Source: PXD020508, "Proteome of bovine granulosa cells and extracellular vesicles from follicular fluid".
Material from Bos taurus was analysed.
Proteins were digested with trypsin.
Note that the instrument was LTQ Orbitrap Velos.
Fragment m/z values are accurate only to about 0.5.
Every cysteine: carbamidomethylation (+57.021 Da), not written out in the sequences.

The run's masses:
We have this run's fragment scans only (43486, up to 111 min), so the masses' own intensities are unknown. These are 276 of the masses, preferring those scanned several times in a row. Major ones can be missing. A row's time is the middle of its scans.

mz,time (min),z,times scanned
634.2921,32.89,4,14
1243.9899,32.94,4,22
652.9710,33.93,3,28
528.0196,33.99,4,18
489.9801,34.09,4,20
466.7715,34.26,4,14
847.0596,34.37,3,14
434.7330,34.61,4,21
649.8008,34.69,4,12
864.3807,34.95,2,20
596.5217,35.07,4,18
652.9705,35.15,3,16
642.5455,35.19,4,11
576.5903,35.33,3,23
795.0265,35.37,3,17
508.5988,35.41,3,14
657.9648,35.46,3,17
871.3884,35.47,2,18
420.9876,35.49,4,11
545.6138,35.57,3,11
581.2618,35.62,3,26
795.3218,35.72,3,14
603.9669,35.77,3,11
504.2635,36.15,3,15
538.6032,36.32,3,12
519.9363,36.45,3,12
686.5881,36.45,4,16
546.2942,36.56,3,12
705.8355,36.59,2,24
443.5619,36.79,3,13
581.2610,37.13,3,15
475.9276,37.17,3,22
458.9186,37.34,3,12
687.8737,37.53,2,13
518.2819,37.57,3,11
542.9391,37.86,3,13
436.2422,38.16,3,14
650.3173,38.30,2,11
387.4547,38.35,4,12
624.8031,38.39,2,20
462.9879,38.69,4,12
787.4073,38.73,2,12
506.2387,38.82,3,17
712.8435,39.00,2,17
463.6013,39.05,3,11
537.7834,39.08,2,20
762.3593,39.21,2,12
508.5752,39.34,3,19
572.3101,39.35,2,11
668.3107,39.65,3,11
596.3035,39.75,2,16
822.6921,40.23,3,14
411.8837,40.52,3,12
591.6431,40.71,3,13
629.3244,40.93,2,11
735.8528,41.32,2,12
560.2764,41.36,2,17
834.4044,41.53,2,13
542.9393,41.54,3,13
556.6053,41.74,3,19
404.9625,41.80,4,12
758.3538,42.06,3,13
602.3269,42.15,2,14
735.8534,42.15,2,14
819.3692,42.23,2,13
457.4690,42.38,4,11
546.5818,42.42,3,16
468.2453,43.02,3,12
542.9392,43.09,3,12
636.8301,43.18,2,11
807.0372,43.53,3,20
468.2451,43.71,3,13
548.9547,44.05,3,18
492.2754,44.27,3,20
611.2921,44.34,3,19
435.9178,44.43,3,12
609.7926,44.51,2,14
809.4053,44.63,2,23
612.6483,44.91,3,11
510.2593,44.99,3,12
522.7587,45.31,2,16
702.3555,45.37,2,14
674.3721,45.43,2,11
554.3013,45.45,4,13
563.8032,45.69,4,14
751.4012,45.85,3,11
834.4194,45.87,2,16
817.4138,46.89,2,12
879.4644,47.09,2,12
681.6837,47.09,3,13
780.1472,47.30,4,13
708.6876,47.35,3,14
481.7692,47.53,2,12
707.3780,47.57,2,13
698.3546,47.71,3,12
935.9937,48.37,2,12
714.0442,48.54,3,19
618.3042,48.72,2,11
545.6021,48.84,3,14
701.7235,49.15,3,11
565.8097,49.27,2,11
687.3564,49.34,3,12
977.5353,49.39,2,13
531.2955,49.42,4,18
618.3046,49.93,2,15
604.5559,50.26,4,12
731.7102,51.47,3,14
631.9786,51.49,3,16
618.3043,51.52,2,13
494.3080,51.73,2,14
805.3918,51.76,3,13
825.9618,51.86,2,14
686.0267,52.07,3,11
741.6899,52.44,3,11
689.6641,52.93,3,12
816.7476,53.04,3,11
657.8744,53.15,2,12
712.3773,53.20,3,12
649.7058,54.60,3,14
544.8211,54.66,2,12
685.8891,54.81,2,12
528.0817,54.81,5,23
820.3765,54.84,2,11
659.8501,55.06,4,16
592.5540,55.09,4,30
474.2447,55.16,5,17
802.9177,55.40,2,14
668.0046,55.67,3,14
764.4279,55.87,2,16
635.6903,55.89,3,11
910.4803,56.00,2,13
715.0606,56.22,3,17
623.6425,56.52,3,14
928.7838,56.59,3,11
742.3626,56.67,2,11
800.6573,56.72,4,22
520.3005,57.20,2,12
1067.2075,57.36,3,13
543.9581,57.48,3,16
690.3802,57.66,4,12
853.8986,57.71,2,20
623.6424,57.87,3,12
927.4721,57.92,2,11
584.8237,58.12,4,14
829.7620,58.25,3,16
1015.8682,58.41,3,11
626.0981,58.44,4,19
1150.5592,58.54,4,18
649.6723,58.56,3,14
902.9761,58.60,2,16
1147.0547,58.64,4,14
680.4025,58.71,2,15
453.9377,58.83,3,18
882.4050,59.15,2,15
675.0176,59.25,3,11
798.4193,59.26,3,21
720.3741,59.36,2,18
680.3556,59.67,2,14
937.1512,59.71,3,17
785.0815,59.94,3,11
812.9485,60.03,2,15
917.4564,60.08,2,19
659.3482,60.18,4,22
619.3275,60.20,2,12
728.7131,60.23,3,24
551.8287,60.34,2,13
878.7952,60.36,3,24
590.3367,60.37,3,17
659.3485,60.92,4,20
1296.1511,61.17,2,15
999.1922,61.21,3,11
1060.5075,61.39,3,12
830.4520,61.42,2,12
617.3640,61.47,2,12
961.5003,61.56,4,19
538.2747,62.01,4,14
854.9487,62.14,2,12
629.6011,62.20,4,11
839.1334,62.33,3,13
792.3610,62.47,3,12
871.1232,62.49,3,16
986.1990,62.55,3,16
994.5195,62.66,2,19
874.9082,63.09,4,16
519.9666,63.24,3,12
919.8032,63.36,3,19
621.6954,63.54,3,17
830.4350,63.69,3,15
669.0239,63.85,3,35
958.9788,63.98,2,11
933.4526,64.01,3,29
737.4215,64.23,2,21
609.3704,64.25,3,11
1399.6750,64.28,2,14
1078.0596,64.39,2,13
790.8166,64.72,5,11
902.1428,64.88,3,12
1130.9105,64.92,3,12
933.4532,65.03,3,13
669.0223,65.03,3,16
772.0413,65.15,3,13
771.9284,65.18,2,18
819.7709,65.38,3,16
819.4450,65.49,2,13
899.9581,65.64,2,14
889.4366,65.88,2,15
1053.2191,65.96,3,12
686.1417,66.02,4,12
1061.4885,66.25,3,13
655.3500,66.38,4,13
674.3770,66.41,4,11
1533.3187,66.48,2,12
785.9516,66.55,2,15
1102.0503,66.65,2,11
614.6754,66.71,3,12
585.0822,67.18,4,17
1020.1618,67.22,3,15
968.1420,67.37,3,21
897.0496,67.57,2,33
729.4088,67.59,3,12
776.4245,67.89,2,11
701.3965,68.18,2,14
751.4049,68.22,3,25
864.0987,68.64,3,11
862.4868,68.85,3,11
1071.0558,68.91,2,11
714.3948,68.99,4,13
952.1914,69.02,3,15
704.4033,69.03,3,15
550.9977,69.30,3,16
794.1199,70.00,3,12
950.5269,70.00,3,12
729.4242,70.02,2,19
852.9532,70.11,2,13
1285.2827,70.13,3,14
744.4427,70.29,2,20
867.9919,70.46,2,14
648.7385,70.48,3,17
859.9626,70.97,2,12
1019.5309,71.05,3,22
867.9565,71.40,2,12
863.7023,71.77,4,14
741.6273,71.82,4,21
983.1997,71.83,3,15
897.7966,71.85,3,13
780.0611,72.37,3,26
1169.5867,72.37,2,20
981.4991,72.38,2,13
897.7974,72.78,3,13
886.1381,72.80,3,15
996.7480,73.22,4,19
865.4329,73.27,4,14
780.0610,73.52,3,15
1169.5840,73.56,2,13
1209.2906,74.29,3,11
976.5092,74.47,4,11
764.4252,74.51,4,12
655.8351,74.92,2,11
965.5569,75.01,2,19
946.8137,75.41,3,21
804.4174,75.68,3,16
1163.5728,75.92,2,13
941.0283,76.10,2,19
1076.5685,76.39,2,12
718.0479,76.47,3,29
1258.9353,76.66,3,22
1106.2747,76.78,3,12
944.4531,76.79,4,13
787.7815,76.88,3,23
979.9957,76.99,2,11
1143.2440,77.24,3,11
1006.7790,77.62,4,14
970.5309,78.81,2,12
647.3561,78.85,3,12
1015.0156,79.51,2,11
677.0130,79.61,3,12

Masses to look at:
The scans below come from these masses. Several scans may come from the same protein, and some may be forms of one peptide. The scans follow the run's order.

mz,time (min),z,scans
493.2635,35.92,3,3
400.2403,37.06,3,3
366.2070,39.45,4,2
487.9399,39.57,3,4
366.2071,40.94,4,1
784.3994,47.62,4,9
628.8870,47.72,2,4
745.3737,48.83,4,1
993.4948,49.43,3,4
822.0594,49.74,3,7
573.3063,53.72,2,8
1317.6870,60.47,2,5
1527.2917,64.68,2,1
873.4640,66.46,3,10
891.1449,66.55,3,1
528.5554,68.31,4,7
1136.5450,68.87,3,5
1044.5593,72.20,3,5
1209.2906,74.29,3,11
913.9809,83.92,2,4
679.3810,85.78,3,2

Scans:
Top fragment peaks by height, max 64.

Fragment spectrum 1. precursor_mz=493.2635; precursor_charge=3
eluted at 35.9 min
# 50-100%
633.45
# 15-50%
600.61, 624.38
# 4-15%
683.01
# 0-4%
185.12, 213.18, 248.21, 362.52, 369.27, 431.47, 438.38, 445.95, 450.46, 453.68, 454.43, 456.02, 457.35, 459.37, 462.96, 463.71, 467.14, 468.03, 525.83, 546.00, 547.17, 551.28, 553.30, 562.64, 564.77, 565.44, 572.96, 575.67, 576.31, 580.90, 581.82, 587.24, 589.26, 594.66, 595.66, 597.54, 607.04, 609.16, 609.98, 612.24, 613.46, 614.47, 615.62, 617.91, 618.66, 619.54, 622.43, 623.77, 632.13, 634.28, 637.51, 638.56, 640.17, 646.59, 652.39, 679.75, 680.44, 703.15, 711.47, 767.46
Shortlist:
* LVDGKVVSETSDTK: 99%
Protein: KRT18 protein (KRT18, A6H7D3)
Assigned peaks:
y12++ 633.45
y12-H2O++ 624.38
y13++ 683.01
a2 185.12
y5 551.28
b2 213.18

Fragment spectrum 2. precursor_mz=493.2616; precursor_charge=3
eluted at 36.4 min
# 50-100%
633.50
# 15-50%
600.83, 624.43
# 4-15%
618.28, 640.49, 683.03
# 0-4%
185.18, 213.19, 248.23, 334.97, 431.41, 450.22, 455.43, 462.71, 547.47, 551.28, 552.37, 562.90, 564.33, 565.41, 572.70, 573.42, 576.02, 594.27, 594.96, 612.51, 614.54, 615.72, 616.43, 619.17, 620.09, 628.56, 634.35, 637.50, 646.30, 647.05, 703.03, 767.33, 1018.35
The same precursor as scan 1. Recurring here: that scan's b2, y5, y12++ and y13++.
Shortlist:
* LVDGKVVSETSDTK: 99%
Protein: KRT18 protein (KRT18, A6H7D3)
Assigned peaks:
y12++ 633.50
y12-H2O++ 624.43
y13++ 683.03
a2 185.18
y11++ 576.02
b2 213.19
y5 551.28
b12++ 615.72

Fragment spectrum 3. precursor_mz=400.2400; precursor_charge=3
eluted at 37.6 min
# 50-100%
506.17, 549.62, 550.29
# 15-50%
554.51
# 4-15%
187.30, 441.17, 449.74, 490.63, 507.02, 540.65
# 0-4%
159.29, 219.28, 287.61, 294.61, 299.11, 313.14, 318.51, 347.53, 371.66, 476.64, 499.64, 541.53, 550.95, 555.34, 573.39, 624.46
Shortlist:
* WLRPELRTK: 55%
Protein: Zinc finger protein 500 (ZNF500, A0AAA9S5Y4), if the peptide is right
Assigned peaks:
y7-H2O++ 441.17

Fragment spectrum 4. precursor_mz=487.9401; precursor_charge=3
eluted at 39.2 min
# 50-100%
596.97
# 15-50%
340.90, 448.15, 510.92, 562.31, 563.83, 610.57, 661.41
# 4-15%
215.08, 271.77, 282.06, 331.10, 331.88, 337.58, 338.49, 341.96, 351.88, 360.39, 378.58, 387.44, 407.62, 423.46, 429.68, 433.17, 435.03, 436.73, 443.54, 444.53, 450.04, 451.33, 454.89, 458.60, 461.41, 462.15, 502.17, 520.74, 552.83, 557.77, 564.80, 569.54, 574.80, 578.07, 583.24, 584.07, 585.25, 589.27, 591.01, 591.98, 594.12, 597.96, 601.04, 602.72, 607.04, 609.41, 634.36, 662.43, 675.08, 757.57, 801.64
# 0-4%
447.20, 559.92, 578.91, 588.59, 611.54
Shortlist:
* LEAKYPVVSDGKR: 99%
Protein: Procollagen-lysine,2-oxoglutarate 5-dioxygenase 1 (PLOD1, O77588)
Assigned peaks:
y11++ 610.57
y5 562.31
y9++ 510.92
y6 661.41
y8++ 429.68
y11+++ 407.62
y10++ 574.80
y6 iso1 662.43

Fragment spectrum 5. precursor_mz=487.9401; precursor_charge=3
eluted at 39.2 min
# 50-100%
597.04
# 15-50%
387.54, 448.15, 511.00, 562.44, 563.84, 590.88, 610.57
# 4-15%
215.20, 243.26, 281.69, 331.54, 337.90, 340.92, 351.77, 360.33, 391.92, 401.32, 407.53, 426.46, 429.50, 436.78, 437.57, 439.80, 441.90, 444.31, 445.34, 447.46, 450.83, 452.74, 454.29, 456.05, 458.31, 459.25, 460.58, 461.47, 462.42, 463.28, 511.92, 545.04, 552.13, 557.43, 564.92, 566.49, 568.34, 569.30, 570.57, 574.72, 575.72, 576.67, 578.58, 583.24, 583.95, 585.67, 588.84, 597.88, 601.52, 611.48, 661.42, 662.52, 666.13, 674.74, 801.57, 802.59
The same precursor as scan 4 and at about the same time. The peaks in common include that scan's y5, y6, y8++, y9++, y11++ and y11+++.
Shortlist:
* LEAKYPVVSDGKR: 99%
Protein: Procollagen-lysine,2-oxoglutarate 5-dioxygenase 1 (PLOD1, O77588)
Assigned peaks:
y11++ 610.57
y9++ 511.00
y5 562.44
y6 661.42
y11+++ 407.53
y8++ 429.50
y3 360.33
b7 801.57
y6++ 331.54
a2 215.20
y5++ 281.69
b6++ 351.77
b2 243.26
y6 iso1 662.52

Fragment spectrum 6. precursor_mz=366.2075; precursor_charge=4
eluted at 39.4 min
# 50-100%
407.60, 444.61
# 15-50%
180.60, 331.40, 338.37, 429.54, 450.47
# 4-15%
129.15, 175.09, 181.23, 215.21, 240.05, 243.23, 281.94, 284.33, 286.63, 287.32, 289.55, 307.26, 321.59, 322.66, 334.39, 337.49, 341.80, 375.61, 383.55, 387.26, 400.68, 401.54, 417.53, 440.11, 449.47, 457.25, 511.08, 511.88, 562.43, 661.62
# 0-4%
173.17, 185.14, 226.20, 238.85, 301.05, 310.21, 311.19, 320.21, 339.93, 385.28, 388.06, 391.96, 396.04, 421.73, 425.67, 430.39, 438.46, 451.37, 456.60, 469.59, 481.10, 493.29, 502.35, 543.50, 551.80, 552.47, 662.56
Same neutral mass as scan 4, at another charge and at about the same time. Shared peaks include scan 4's y5, y8++, y9++ and y11+++.
Shortlist:
* LEAKYPVVSDGKR: 99%
Protein: Procollagen-lysine,2-oxoglutarate 5-dioxygenase 1 (PLOD1, O77588)
Assigned peaks:
y11+++ 407.60
y12+++ or b8++ 450.47
y6++ 331.40
y3++ 180.60
y8++ 429.54
y9++ 511.08
a2 215.21
y8+++ 286.63
b2 243.23
y1 175.09
b7++ or y11-H2O+++ 401.54
y5 562.43

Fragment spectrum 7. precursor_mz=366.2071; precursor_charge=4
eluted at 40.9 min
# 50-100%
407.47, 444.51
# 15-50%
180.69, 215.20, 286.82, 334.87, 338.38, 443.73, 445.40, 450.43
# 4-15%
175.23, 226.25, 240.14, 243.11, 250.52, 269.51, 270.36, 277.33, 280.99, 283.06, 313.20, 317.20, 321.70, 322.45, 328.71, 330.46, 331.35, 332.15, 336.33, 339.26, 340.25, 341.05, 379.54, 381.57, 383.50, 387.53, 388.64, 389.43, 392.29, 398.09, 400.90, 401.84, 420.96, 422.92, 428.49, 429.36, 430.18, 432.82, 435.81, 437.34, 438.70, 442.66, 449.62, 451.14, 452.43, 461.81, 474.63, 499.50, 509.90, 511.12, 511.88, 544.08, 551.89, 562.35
The same neutral mass as scan 4, in a different charge state, but 2 min later. The peaks in common include scan 4's y5, y9++ and y11+++.
Shortlist:
* LEAKYPVVSDGKR: 98%
Protein: Procollagen-lysine,2-oxoglutarate 5-dioxygenase 1 (PLOD1, O77588)
Assigned peaks:
y11+++ 407.47
y8+++ 286.82
y3++ 180.69
y6++ 331.35
b2 243.11
y9+++ 341.05
b12+++ 430.18
y9++ 511.12
b8++ 451.14
y5 562.35
y1 175.23

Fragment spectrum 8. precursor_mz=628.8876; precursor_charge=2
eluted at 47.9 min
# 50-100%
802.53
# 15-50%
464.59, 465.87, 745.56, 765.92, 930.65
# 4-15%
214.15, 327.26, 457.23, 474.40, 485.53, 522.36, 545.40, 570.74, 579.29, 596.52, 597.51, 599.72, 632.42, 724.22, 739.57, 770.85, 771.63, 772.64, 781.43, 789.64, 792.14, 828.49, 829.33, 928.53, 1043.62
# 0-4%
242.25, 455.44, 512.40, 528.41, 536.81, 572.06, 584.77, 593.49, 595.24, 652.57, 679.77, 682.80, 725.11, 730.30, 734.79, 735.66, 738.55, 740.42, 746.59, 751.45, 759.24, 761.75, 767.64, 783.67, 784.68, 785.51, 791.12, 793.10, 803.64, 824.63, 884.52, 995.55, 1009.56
Shortlist:
* KVVQETGIKVR: 45%
Protein: Integrator complex subunit 6 (INTS6, E1BF57), if the peptide is right
Assigned peaks:
y7 802.53
y8++ 465.87
y8 930.65
b3 327.26
y7 iso1 803.64
b4 455.44
y7-NH3 785.51

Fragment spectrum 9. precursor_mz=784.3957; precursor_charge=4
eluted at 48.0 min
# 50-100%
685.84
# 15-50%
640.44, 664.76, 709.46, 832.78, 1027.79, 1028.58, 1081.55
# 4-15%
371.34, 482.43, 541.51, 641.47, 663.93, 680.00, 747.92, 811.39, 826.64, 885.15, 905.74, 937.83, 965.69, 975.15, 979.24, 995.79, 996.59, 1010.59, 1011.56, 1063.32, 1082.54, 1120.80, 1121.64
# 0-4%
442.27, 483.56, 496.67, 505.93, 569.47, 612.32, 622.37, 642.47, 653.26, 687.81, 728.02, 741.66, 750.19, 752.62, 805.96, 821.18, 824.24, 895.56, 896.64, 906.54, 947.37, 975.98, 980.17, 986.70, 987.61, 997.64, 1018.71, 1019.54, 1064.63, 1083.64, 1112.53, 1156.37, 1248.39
Shortlist:
* RVIISAPSADAPM(ox)FVM(ox)GVNHEKYNNTLK: 99%
Protein: Glyceraldehyde-3-phosphate dehydrogenase (GAPDH, P10096)
Assigned peaks:
y17++ 1027.79
b6 640.44
y22+++ 832.78
b11 1081.55
y19++ 1120.80
b11 iso1 1082.54
b6 iso1 641.47
y15++ 905.74
b4 482.43
b10 1010.59
b6-H2O 622.37
b9 895.56
b5 569.47
b4 iso1 483.56

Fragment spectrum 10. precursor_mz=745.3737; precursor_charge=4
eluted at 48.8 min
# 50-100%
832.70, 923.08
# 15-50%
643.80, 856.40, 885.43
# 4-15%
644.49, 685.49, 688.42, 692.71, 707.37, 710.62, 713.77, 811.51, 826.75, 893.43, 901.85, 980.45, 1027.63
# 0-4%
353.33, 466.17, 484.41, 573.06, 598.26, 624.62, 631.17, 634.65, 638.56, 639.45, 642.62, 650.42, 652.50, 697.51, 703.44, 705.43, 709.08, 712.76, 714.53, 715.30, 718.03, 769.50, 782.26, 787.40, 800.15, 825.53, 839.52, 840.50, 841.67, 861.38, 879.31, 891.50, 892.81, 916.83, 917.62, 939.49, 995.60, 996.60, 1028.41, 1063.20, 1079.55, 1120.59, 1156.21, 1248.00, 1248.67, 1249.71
Shortlist:
* VIISAPSADAPM(ox)FVM(ox)GVNHEKYNNTLK: 98%
Protein: Glyceraldehyde-3-phosphate dehydrogenase (GAPDH, P10096)
Assigned peaks:
y25+++ 923.08
y24+++ 885.43
y23+++ 856.40
y17++ 1027.63
y18++ 1063.20
y19++ 1120.59

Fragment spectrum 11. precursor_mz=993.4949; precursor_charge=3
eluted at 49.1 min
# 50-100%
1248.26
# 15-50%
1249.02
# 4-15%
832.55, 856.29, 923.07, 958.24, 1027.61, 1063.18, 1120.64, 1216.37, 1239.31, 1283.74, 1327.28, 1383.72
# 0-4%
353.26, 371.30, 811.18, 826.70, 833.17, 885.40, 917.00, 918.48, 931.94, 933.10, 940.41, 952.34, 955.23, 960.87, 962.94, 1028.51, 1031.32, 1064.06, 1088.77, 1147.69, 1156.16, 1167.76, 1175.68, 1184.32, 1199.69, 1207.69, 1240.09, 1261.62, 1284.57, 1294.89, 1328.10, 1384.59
The same neutral mass as scan 10, at another charge and at about the same time. The peaks in common include scan 10's y17++, y18++, y19++, y23+++ and y25+++.
Shortlist:
* VIISAPSADAPM(ox)FVM(ox)GVNHEKYNNTLK: 90%
Protein: Glyceraldehyde-3-phosphate dehydrogenase (GAPDH, P10096)
Assigned peaks:
y22++ 1248.26
y24++ 1327.28
y19++ 1120.64
y18++ 1063.18
y25++ 1383.72
y25+++ 923.07
y23++ 1283.74
y23+++ 856.29
y22-H2O++ 1239.31
y17++ 1027.61
y21++ 1199.69
y20++ 1156.16

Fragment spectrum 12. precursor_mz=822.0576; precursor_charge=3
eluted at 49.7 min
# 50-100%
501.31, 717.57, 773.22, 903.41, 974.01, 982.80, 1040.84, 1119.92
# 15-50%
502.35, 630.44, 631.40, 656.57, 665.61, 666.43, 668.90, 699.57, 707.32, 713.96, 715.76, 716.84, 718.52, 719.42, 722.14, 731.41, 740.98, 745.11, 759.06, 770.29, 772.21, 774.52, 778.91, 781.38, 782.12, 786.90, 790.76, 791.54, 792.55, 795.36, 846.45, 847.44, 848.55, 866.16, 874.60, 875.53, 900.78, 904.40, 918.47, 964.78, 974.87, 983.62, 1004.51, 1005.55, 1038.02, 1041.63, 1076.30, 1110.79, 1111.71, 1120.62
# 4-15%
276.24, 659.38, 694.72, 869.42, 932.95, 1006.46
Shortlist:
* IISANGCKVDNSSLTGESEPQTR picked at isotope +1: 90%
Protein: Sodium/potassium-transporting ATPase subunit alpha-1 (ATP1A1, Q08DA1)
Assigned peaks:
y4 501.31
y8 903.41
y6 or y20+++ 717.57
y18++ 982.80
y9 1004.51
y8 iso1 904.40
b15++ 781.38
y4 iso1 502.35
y9 iso1 1005.55
y7 846.45
y5 or b12++ 630.44
y2 276.24

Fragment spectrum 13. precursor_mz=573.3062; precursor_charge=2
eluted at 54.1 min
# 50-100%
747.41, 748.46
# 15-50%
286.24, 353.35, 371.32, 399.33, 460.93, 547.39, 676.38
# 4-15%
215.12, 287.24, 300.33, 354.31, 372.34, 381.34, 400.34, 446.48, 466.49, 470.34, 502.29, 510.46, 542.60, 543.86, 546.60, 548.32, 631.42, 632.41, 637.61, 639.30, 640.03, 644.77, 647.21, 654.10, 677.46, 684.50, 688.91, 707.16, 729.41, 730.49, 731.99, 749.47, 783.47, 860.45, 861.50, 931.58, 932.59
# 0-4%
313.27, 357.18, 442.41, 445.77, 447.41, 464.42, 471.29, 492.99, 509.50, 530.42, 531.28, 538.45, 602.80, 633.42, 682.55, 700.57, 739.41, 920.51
Shortlist:
* VDAIAETDLAK: 99%
Protein: Protein disulfide-isomerase A4 (PDIA4, Q29RV1)
Assigned peaks:
y7 747.41
y7 iso1 748.46
b3 286.24
a4 371.32
y5 547.39
b4 399.33
y6 676.38
y7-H2O 729.41
y9 931.58
y8 860.45
b2 215.12
y6 iso1 677.46
b5 470.34
y5 iso1 548.32
b4 iso1 400.34
b4-H2O 381.34
y5-NH3 530.42
b5 iso1 471.29
y3-H2O 313.27

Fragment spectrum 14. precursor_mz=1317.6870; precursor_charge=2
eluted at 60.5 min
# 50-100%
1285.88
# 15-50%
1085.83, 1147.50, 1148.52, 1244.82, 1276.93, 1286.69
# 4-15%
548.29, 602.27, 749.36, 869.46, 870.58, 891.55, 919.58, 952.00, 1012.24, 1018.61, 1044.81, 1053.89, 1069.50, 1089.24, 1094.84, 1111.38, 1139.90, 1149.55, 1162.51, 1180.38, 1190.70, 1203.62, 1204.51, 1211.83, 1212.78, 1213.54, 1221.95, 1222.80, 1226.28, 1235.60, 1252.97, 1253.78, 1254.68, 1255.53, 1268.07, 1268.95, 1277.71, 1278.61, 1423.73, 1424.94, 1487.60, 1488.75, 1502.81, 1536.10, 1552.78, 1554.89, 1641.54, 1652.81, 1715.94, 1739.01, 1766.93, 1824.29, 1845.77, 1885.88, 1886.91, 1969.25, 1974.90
Shortlist:
* VIHDHFGIVEGLM(ox)TTVHAITATQK: 99%
Protein: Glyceraldehyde-3-phosphate dehydrogenase (GAPDH, P10096)
Assigned peaks:
y20++ 1085.83
b10 1147.50
b23++ 1244.82
b8 919.58
y8 869.46
y23++ 1268.07
b23-H2O++ 1235.60
y22++ 1211.83
y5 548.29
y16 1715.94
a8 891.55
b6 749.36
b9 1018.61
b5 602.27
y8 iso1 870.58
y10 1069.50

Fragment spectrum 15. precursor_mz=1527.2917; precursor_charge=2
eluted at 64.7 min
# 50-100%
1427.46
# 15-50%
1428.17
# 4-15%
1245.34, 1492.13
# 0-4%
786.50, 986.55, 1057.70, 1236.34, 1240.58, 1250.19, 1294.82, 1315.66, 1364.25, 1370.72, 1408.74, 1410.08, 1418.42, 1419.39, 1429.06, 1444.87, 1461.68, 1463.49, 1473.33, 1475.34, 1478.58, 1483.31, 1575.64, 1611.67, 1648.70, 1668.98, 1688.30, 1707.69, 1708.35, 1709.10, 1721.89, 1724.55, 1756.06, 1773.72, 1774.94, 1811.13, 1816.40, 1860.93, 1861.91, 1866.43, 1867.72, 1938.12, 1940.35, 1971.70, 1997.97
Shortlist:
* TVPPAVPGITFLSGGQSEEEASINLNAINK: 90%
Protein: Fructose-bisphosphate aldolase (ALDOA, A0ABI0NJ70)
Assigned peaks:
y28++ 1427.46
y24++ 1245.34
y18 1860.93
y28-H2O++ 1418.42
y7 786.50
y18 iso1 1861.91

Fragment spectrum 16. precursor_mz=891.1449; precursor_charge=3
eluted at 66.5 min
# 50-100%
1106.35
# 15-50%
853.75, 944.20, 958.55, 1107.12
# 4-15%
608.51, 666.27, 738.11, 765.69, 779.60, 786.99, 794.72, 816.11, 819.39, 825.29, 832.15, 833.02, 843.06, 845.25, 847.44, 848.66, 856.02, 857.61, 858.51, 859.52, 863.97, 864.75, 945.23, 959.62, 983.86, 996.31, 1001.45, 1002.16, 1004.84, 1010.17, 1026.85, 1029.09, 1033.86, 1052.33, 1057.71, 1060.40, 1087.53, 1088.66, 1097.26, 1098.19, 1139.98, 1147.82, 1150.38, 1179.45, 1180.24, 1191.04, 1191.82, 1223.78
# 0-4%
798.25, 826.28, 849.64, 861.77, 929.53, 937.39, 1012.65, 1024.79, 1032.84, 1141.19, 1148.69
Shortlist:
* (ac)-ALSM(ox)PLNGLKEEDKEPIIELFVK: 99%
Protein: Chloride intracellular channel protein 4 (CLIC4, Q9XSA7)
Assigned peaks:
y19++ 1106.35
y8 958.55
y22+++ 853.75
y16++ 944.20
y19+++ 738.11
b15++ 857.61
y20+++ 786.99
y21+++ 816.11
b15-H2O++ 848.66
y8 iso1 959.62
y17++ 1001.45

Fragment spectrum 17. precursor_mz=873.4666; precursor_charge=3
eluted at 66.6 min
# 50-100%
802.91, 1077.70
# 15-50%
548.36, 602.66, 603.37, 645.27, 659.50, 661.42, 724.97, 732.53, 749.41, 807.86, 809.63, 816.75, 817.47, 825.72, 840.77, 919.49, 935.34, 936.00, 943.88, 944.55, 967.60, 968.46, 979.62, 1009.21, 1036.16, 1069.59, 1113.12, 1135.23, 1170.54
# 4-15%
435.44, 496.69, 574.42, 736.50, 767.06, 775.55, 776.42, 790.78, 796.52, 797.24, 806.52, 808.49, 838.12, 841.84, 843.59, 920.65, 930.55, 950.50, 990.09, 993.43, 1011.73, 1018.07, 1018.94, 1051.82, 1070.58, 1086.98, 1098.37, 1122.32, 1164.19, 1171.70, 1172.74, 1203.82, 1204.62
Compared with scan 14, the neutral mass is about 15.98 Da lighter. Recurring here: scan 14's b6, b8, y5 and y10. Moved by the same mass, divided by the ion's charge: scan 14's y20++ to 1077.70, y22++ to 1203.82.
Shortlist:
* VIHDHFGIVEGLMTTVHAITATQK: 99%
Protein: Glyceraldehyde-3-phosphate dehydrogenase (GAPDH, P10096)
Assigned peaks:
y22+++ 802.91
y20++ 1077.70
b18++ 979.62
y7 732.53
b12++ 659.50
b11++ or b5 602.66
y21++ 1135.23
y9 968.46
y19++ 1009.21
b19++ 1036.16
b13++ or b20+++ 724.97
y10 1069.59
y11 1170.54
y5 548.36
y6 661.42
b6 749.41
b8 919.49
y8++ 435.44
y14++ 736.50
b7 806.52
y11 iso1 1171.70
b10++ or a5 574.42
b21++ 1122.32
y22++ 1203.82
y10 iso1 1070.58
b8 iso1 920.65
b14++ 775.55

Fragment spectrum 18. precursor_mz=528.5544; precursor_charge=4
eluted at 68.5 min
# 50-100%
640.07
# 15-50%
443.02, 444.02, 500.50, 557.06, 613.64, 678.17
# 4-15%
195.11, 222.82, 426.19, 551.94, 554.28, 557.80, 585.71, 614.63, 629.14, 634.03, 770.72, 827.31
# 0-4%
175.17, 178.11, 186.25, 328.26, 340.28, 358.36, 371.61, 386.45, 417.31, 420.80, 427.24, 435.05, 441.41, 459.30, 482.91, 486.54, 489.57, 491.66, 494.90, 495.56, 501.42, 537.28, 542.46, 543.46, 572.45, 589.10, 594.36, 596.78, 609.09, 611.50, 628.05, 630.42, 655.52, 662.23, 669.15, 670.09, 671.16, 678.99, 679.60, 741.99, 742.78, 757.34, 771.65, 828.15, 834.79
Shortlist:
* GHYTIGKEIIDLVLDRIR: 50%
* GHYTIGKELIDLVLDRIR: 50%
These differ only by I and L, which have the same mass.
Protein: Tubulin alpha-1B chain (P81947) (or a close relative)
Assigned peaks (top candidate):
y16+++ 640.07
y7++ 443.02
y9++ or b10++ 557.06
y10++ 613.64
b9++ or y8++ 500.50
y11++ 678.17
y16-H2O+++ or y16-NH3+++ 634.03
y14+++ 551.94
y13++ 770.72
y15+++ 585.71
b2 195.11
b5-H2O 554.28
y14++ 827.31
b6 629.14
y3++ 222.82
y3-H2O 426.19
y6++ 386.45
y3-H2O iso1 427.24

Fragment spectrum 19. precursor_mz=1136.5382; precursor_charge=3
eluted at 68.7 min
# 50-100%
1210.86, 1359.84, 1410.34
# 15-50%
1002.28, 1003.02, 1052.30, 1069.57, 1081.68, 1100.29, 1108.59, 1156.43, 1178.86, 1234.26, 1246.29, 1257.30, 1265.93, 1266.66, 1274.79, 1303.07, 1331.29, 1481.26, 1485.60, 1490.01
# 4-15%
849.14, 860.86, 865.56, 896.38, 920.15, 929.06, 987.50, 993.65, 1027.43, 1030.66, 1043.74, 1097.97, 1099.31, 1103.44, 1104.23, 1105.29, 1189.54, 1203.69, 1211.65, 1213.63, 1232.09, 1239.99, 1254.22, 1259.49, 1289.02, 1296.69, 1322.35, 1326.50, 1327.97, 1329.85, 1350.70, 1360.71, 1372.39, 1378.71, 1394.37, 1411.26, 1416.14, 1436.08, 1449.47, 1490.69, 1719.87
Shortlist:
* LADQ(deam)CTGLQGFLVFHSFGGGTGSGFTSLLM(ox)ER: 55%
* LADQCTGLQGFLVFHSFGGGTGSGFTSLLM(ox)ER picked at isotope +1: 20%
* LADQCTGLQ(deam)GFLVFHSFGGGTGSGFTSLLM(ox)ER: 10%
Protein: Tubulin alpha-1B chain (P81947) (or a close relative)
Assigned peaks (top candidate):
y26++ 1359.84
y27++ 1410.34
y23++ 1210.86
y24++ 1274.79
y9 1069.57
y20++ or y9-NH3 1052.30
y25++ 1331.29
y21++ 1108.59
y10 1156.43
y15 1485.60
y11 1213.63
b21++ 1097.97
y17 1719.87
y18++ 929.06
b10-H2O 1027.43
y7 865.56

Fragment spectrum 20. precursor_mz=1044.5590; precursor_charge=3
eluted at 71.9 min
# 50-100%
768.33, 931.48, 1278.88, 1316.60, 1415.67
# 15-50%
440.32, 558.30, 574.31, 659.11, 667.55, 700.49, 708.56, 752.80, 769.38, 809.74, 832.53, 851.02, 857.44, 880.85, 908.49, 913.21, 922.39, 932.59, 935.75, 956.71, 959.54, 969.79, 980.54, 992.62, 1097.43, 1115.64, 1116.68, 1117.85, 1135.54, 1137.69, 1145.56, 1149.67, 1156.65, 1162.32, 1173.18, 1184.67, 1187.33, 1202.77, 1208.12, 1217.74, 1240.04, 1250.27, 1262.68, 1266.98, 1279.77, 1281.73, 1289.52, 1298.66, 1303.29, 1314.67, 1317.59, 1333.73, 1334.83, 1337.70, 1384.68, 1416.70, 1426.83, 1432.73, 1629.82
Shortlist:
* VFESIGKFGLALAVAGGVVNSALYNVDAGHR: 99%
Protein: Prohibitin 1 (PHB1, Q3T165)
Assigned peaks:
y8 931.48
y26++ 1278.88
y12 1316.60
y13 1415.67
y7 768.33
b14 1432.73
y10 1115.64
y4 440.32
y10 iso1 1116.68
b17++ 809.74
y25++ 1250.27
b13++ 667.55
y12-H2O 1298.66
b8 908.49
y13 iso1 1416.70
b13 1333.73
y19++ 935.75
b5-H2O or y10++ 558.30
y12 iso1 1317.59
b20-H2O++ or y29-H2O+++ 956.71
b26++ 1289.52
y7 iso1 769.38
y13++ 708.56
b27-H2O++ 1337.70
y8 iso1 932.59
b12 1262.68
b25++ 1240.04
b11 1149.67
b15++ 752.80

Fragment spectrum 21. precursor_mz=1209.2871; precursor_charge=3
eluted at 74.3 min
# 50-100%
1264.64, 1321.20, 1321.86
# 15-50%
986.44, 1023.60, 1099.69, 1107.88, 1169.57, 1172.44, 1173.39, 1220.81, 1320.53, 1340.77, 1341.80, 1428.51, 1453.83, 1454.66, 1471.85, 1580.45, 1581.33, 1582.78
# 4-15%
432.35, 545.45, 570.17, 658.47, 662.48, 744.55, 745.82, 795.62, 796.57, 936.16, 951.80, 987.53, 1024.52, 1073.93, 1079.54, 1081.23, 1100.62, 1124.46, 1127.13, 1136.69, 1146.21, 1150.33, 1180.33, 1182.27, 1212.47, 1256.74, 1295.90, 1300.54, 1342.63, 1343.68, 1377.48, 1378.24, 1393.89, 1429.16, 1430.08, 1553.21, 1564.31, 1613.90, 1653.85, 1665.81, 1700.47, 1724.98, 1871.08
Shortlist:
* LPSGLGCSTILSPEGSAQFAAQIFGLNNHLIWAR: 90%
Protein: Phosphoribosylaminoimidazole carboxylase (PAICS, F1MN04)
Assigned peaks:
y23++ 1264.64
y21++ 1172.44
y11 1340.77
b10 986.44
y8 1023.60
y12 1453.83
y20++ 1107.88
y22++ 1220.81
b11 1099.69
y5 658.47
y3 432.35
y25++ 1377.48
y8 iso1 1024.52
y16 1871.08
b11 iso1 1100.62
y9 1136.69
y6 795.62
y16++ 936.16
y19++ 1079.54
y4 545.45

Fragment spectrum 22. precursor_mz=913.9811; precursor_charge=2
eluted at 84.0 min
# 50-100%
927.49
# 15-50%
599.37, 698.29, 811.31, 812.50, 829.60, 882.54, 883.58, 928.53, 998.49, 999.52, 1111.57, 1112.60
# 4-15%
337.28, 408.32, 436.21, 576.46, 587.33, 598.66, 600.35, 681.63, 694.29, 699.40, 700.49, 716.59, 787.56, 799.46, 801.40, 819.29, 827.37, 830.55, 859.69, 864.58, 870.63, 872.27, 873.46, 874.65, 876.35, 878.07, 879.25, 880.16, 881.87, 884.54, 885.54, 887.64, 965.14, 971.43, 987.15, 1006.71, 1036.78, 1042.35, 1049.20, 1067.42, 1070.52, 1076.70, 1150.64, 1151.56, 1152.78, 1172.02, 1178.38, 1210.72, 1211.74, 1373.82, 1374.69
Shortlist:
* NM(ox)AKDVHDALVEIISR: 60%
Protein: Methionine synthase reductase (MTRR, Q4JIJ2), if the peptide is right
Assigned peaks:
b8 927.49
b9 998.49
b8 iso1 928.53
y5-H2O 599.37
b9 iso1 999.52
b10 1111.57
b10 iso1 1112.60
y7 829.60
b11 1210.72
y6 716.59
b11 iso1 1211.74
b5 576.46

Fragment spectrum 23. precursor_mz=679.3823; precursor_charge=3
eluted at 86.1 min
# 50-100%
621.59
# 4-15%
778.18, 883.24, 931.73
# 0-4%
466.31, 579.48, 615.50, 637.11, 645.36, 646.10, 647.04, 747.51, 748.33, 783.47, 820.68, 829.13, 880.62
Shortlist:
* SSPPIPLAKVDAIAETDLAK: 90%
Protein: Protein disulfide-isomerase A4 (PDIA4, Q29RV1)
Assigned peaks:
y18+++ 621.59
y17++ 883.24
y15++ 778.18

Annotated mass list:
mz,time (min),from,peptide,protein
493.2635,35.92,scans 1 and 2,LVDGKVVSETSDTK,KRT18
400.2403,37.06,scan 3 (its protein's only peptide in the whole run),WLRPELRTK (uncertain),"ZNF500, if the peptide is right (rests on one peptide)"
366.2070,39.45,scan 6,LEAKYPVVSDGKR,PLOD1
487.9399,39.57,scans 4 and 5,LEAKYPVVSDGKR,PLOD1
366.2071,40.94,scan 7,LEAKYPVVSDGKR,PLOD1
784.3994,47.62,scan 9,RVIISAPSADAPM(ox)FVM(ox)GVNHEKYNNTLK,GAPDH
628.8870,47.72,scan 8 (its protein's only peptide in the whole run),KVVQETGIKVR (only a guess),"INTS6, if the peptide is right (rests on one peptide)"
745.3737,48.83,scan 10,VIISAPSADAPM(ox)FVM(ox)GVNHEKYNNTLK,GAPDH
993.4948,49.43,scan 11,VIISAPSADAPM(ox)FVM(ox)GVNHEKYNNTLK,GAPDH
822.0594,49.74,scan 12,IISANGCKVDNSSLTGESEPQTR picked at isotope +1,ATP1A1
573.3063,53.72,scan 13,VDAIAETDLAK,PDIA4
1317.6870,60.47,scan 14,VIHDHFGIVEGLM(ox)TTVHAITATQK,GAPDH
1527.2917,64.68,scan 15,TVPPAVPGITFLSGGQSEEEASINLNAINK,ALDOA
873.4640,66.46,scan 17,VIHDHFGIVEGLMTTVHAITATQK,GAPDH
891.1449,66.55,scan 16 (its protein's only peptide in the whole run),(ac)-ALSM(ox)PLNGLKEEDKEPIIELFVK,CLIC4 (rests on one peptide)
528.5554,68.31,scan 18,GHYTIGKEIIDLVLDRIR (I or L uncertain),Tubulin alpha-1B chain (P81947) (or a close relative)
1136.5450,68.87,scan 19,LADQ(deam)CTGLQGFLVFHSFGGGTGSGFTSLLM(ox)ER (modification uncertain),Tubulin alpha-1B chain (P81947) (or a close relative)
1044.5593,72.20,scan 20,VFESIGKFGLALAVAGGVVNSALYNVDAGHR,PHB1
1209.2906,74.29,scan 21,LPSGLGCSTILSPEGSAQFAAQIFGLNNHLIWAR,PAICS
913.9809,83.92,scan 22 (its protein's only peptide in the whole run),NM(ox)AKDVHDALVEIISR (uncertain),"MTRR, if the peptide is right (rests on one peptide)"
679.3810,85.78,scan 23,SSPPIPLAKVDAIAETDLAK,PDIA4

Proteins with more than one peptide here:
- Scans 9, 10, 11, 14 and 17: 3 peptides of Glyceraldehyde-3-phosphate dehydrogenase (GAPDH, P10096). These scans cover residues 116-143 and 161-184 of its 333 residues.
- Scans 13 and 23: 2 peptides of Protein disulfide-isomerase A4 (PDIA4, Q29RV1). These scans cover residues 225-244 of its 643 residues.
- Scans 18 and 19: 2 peptides of Tubulin alpha-1B chain (P81947). These scans cover residues 106-123 and 125-156 of its 451 residues. Each could also come from a close relative.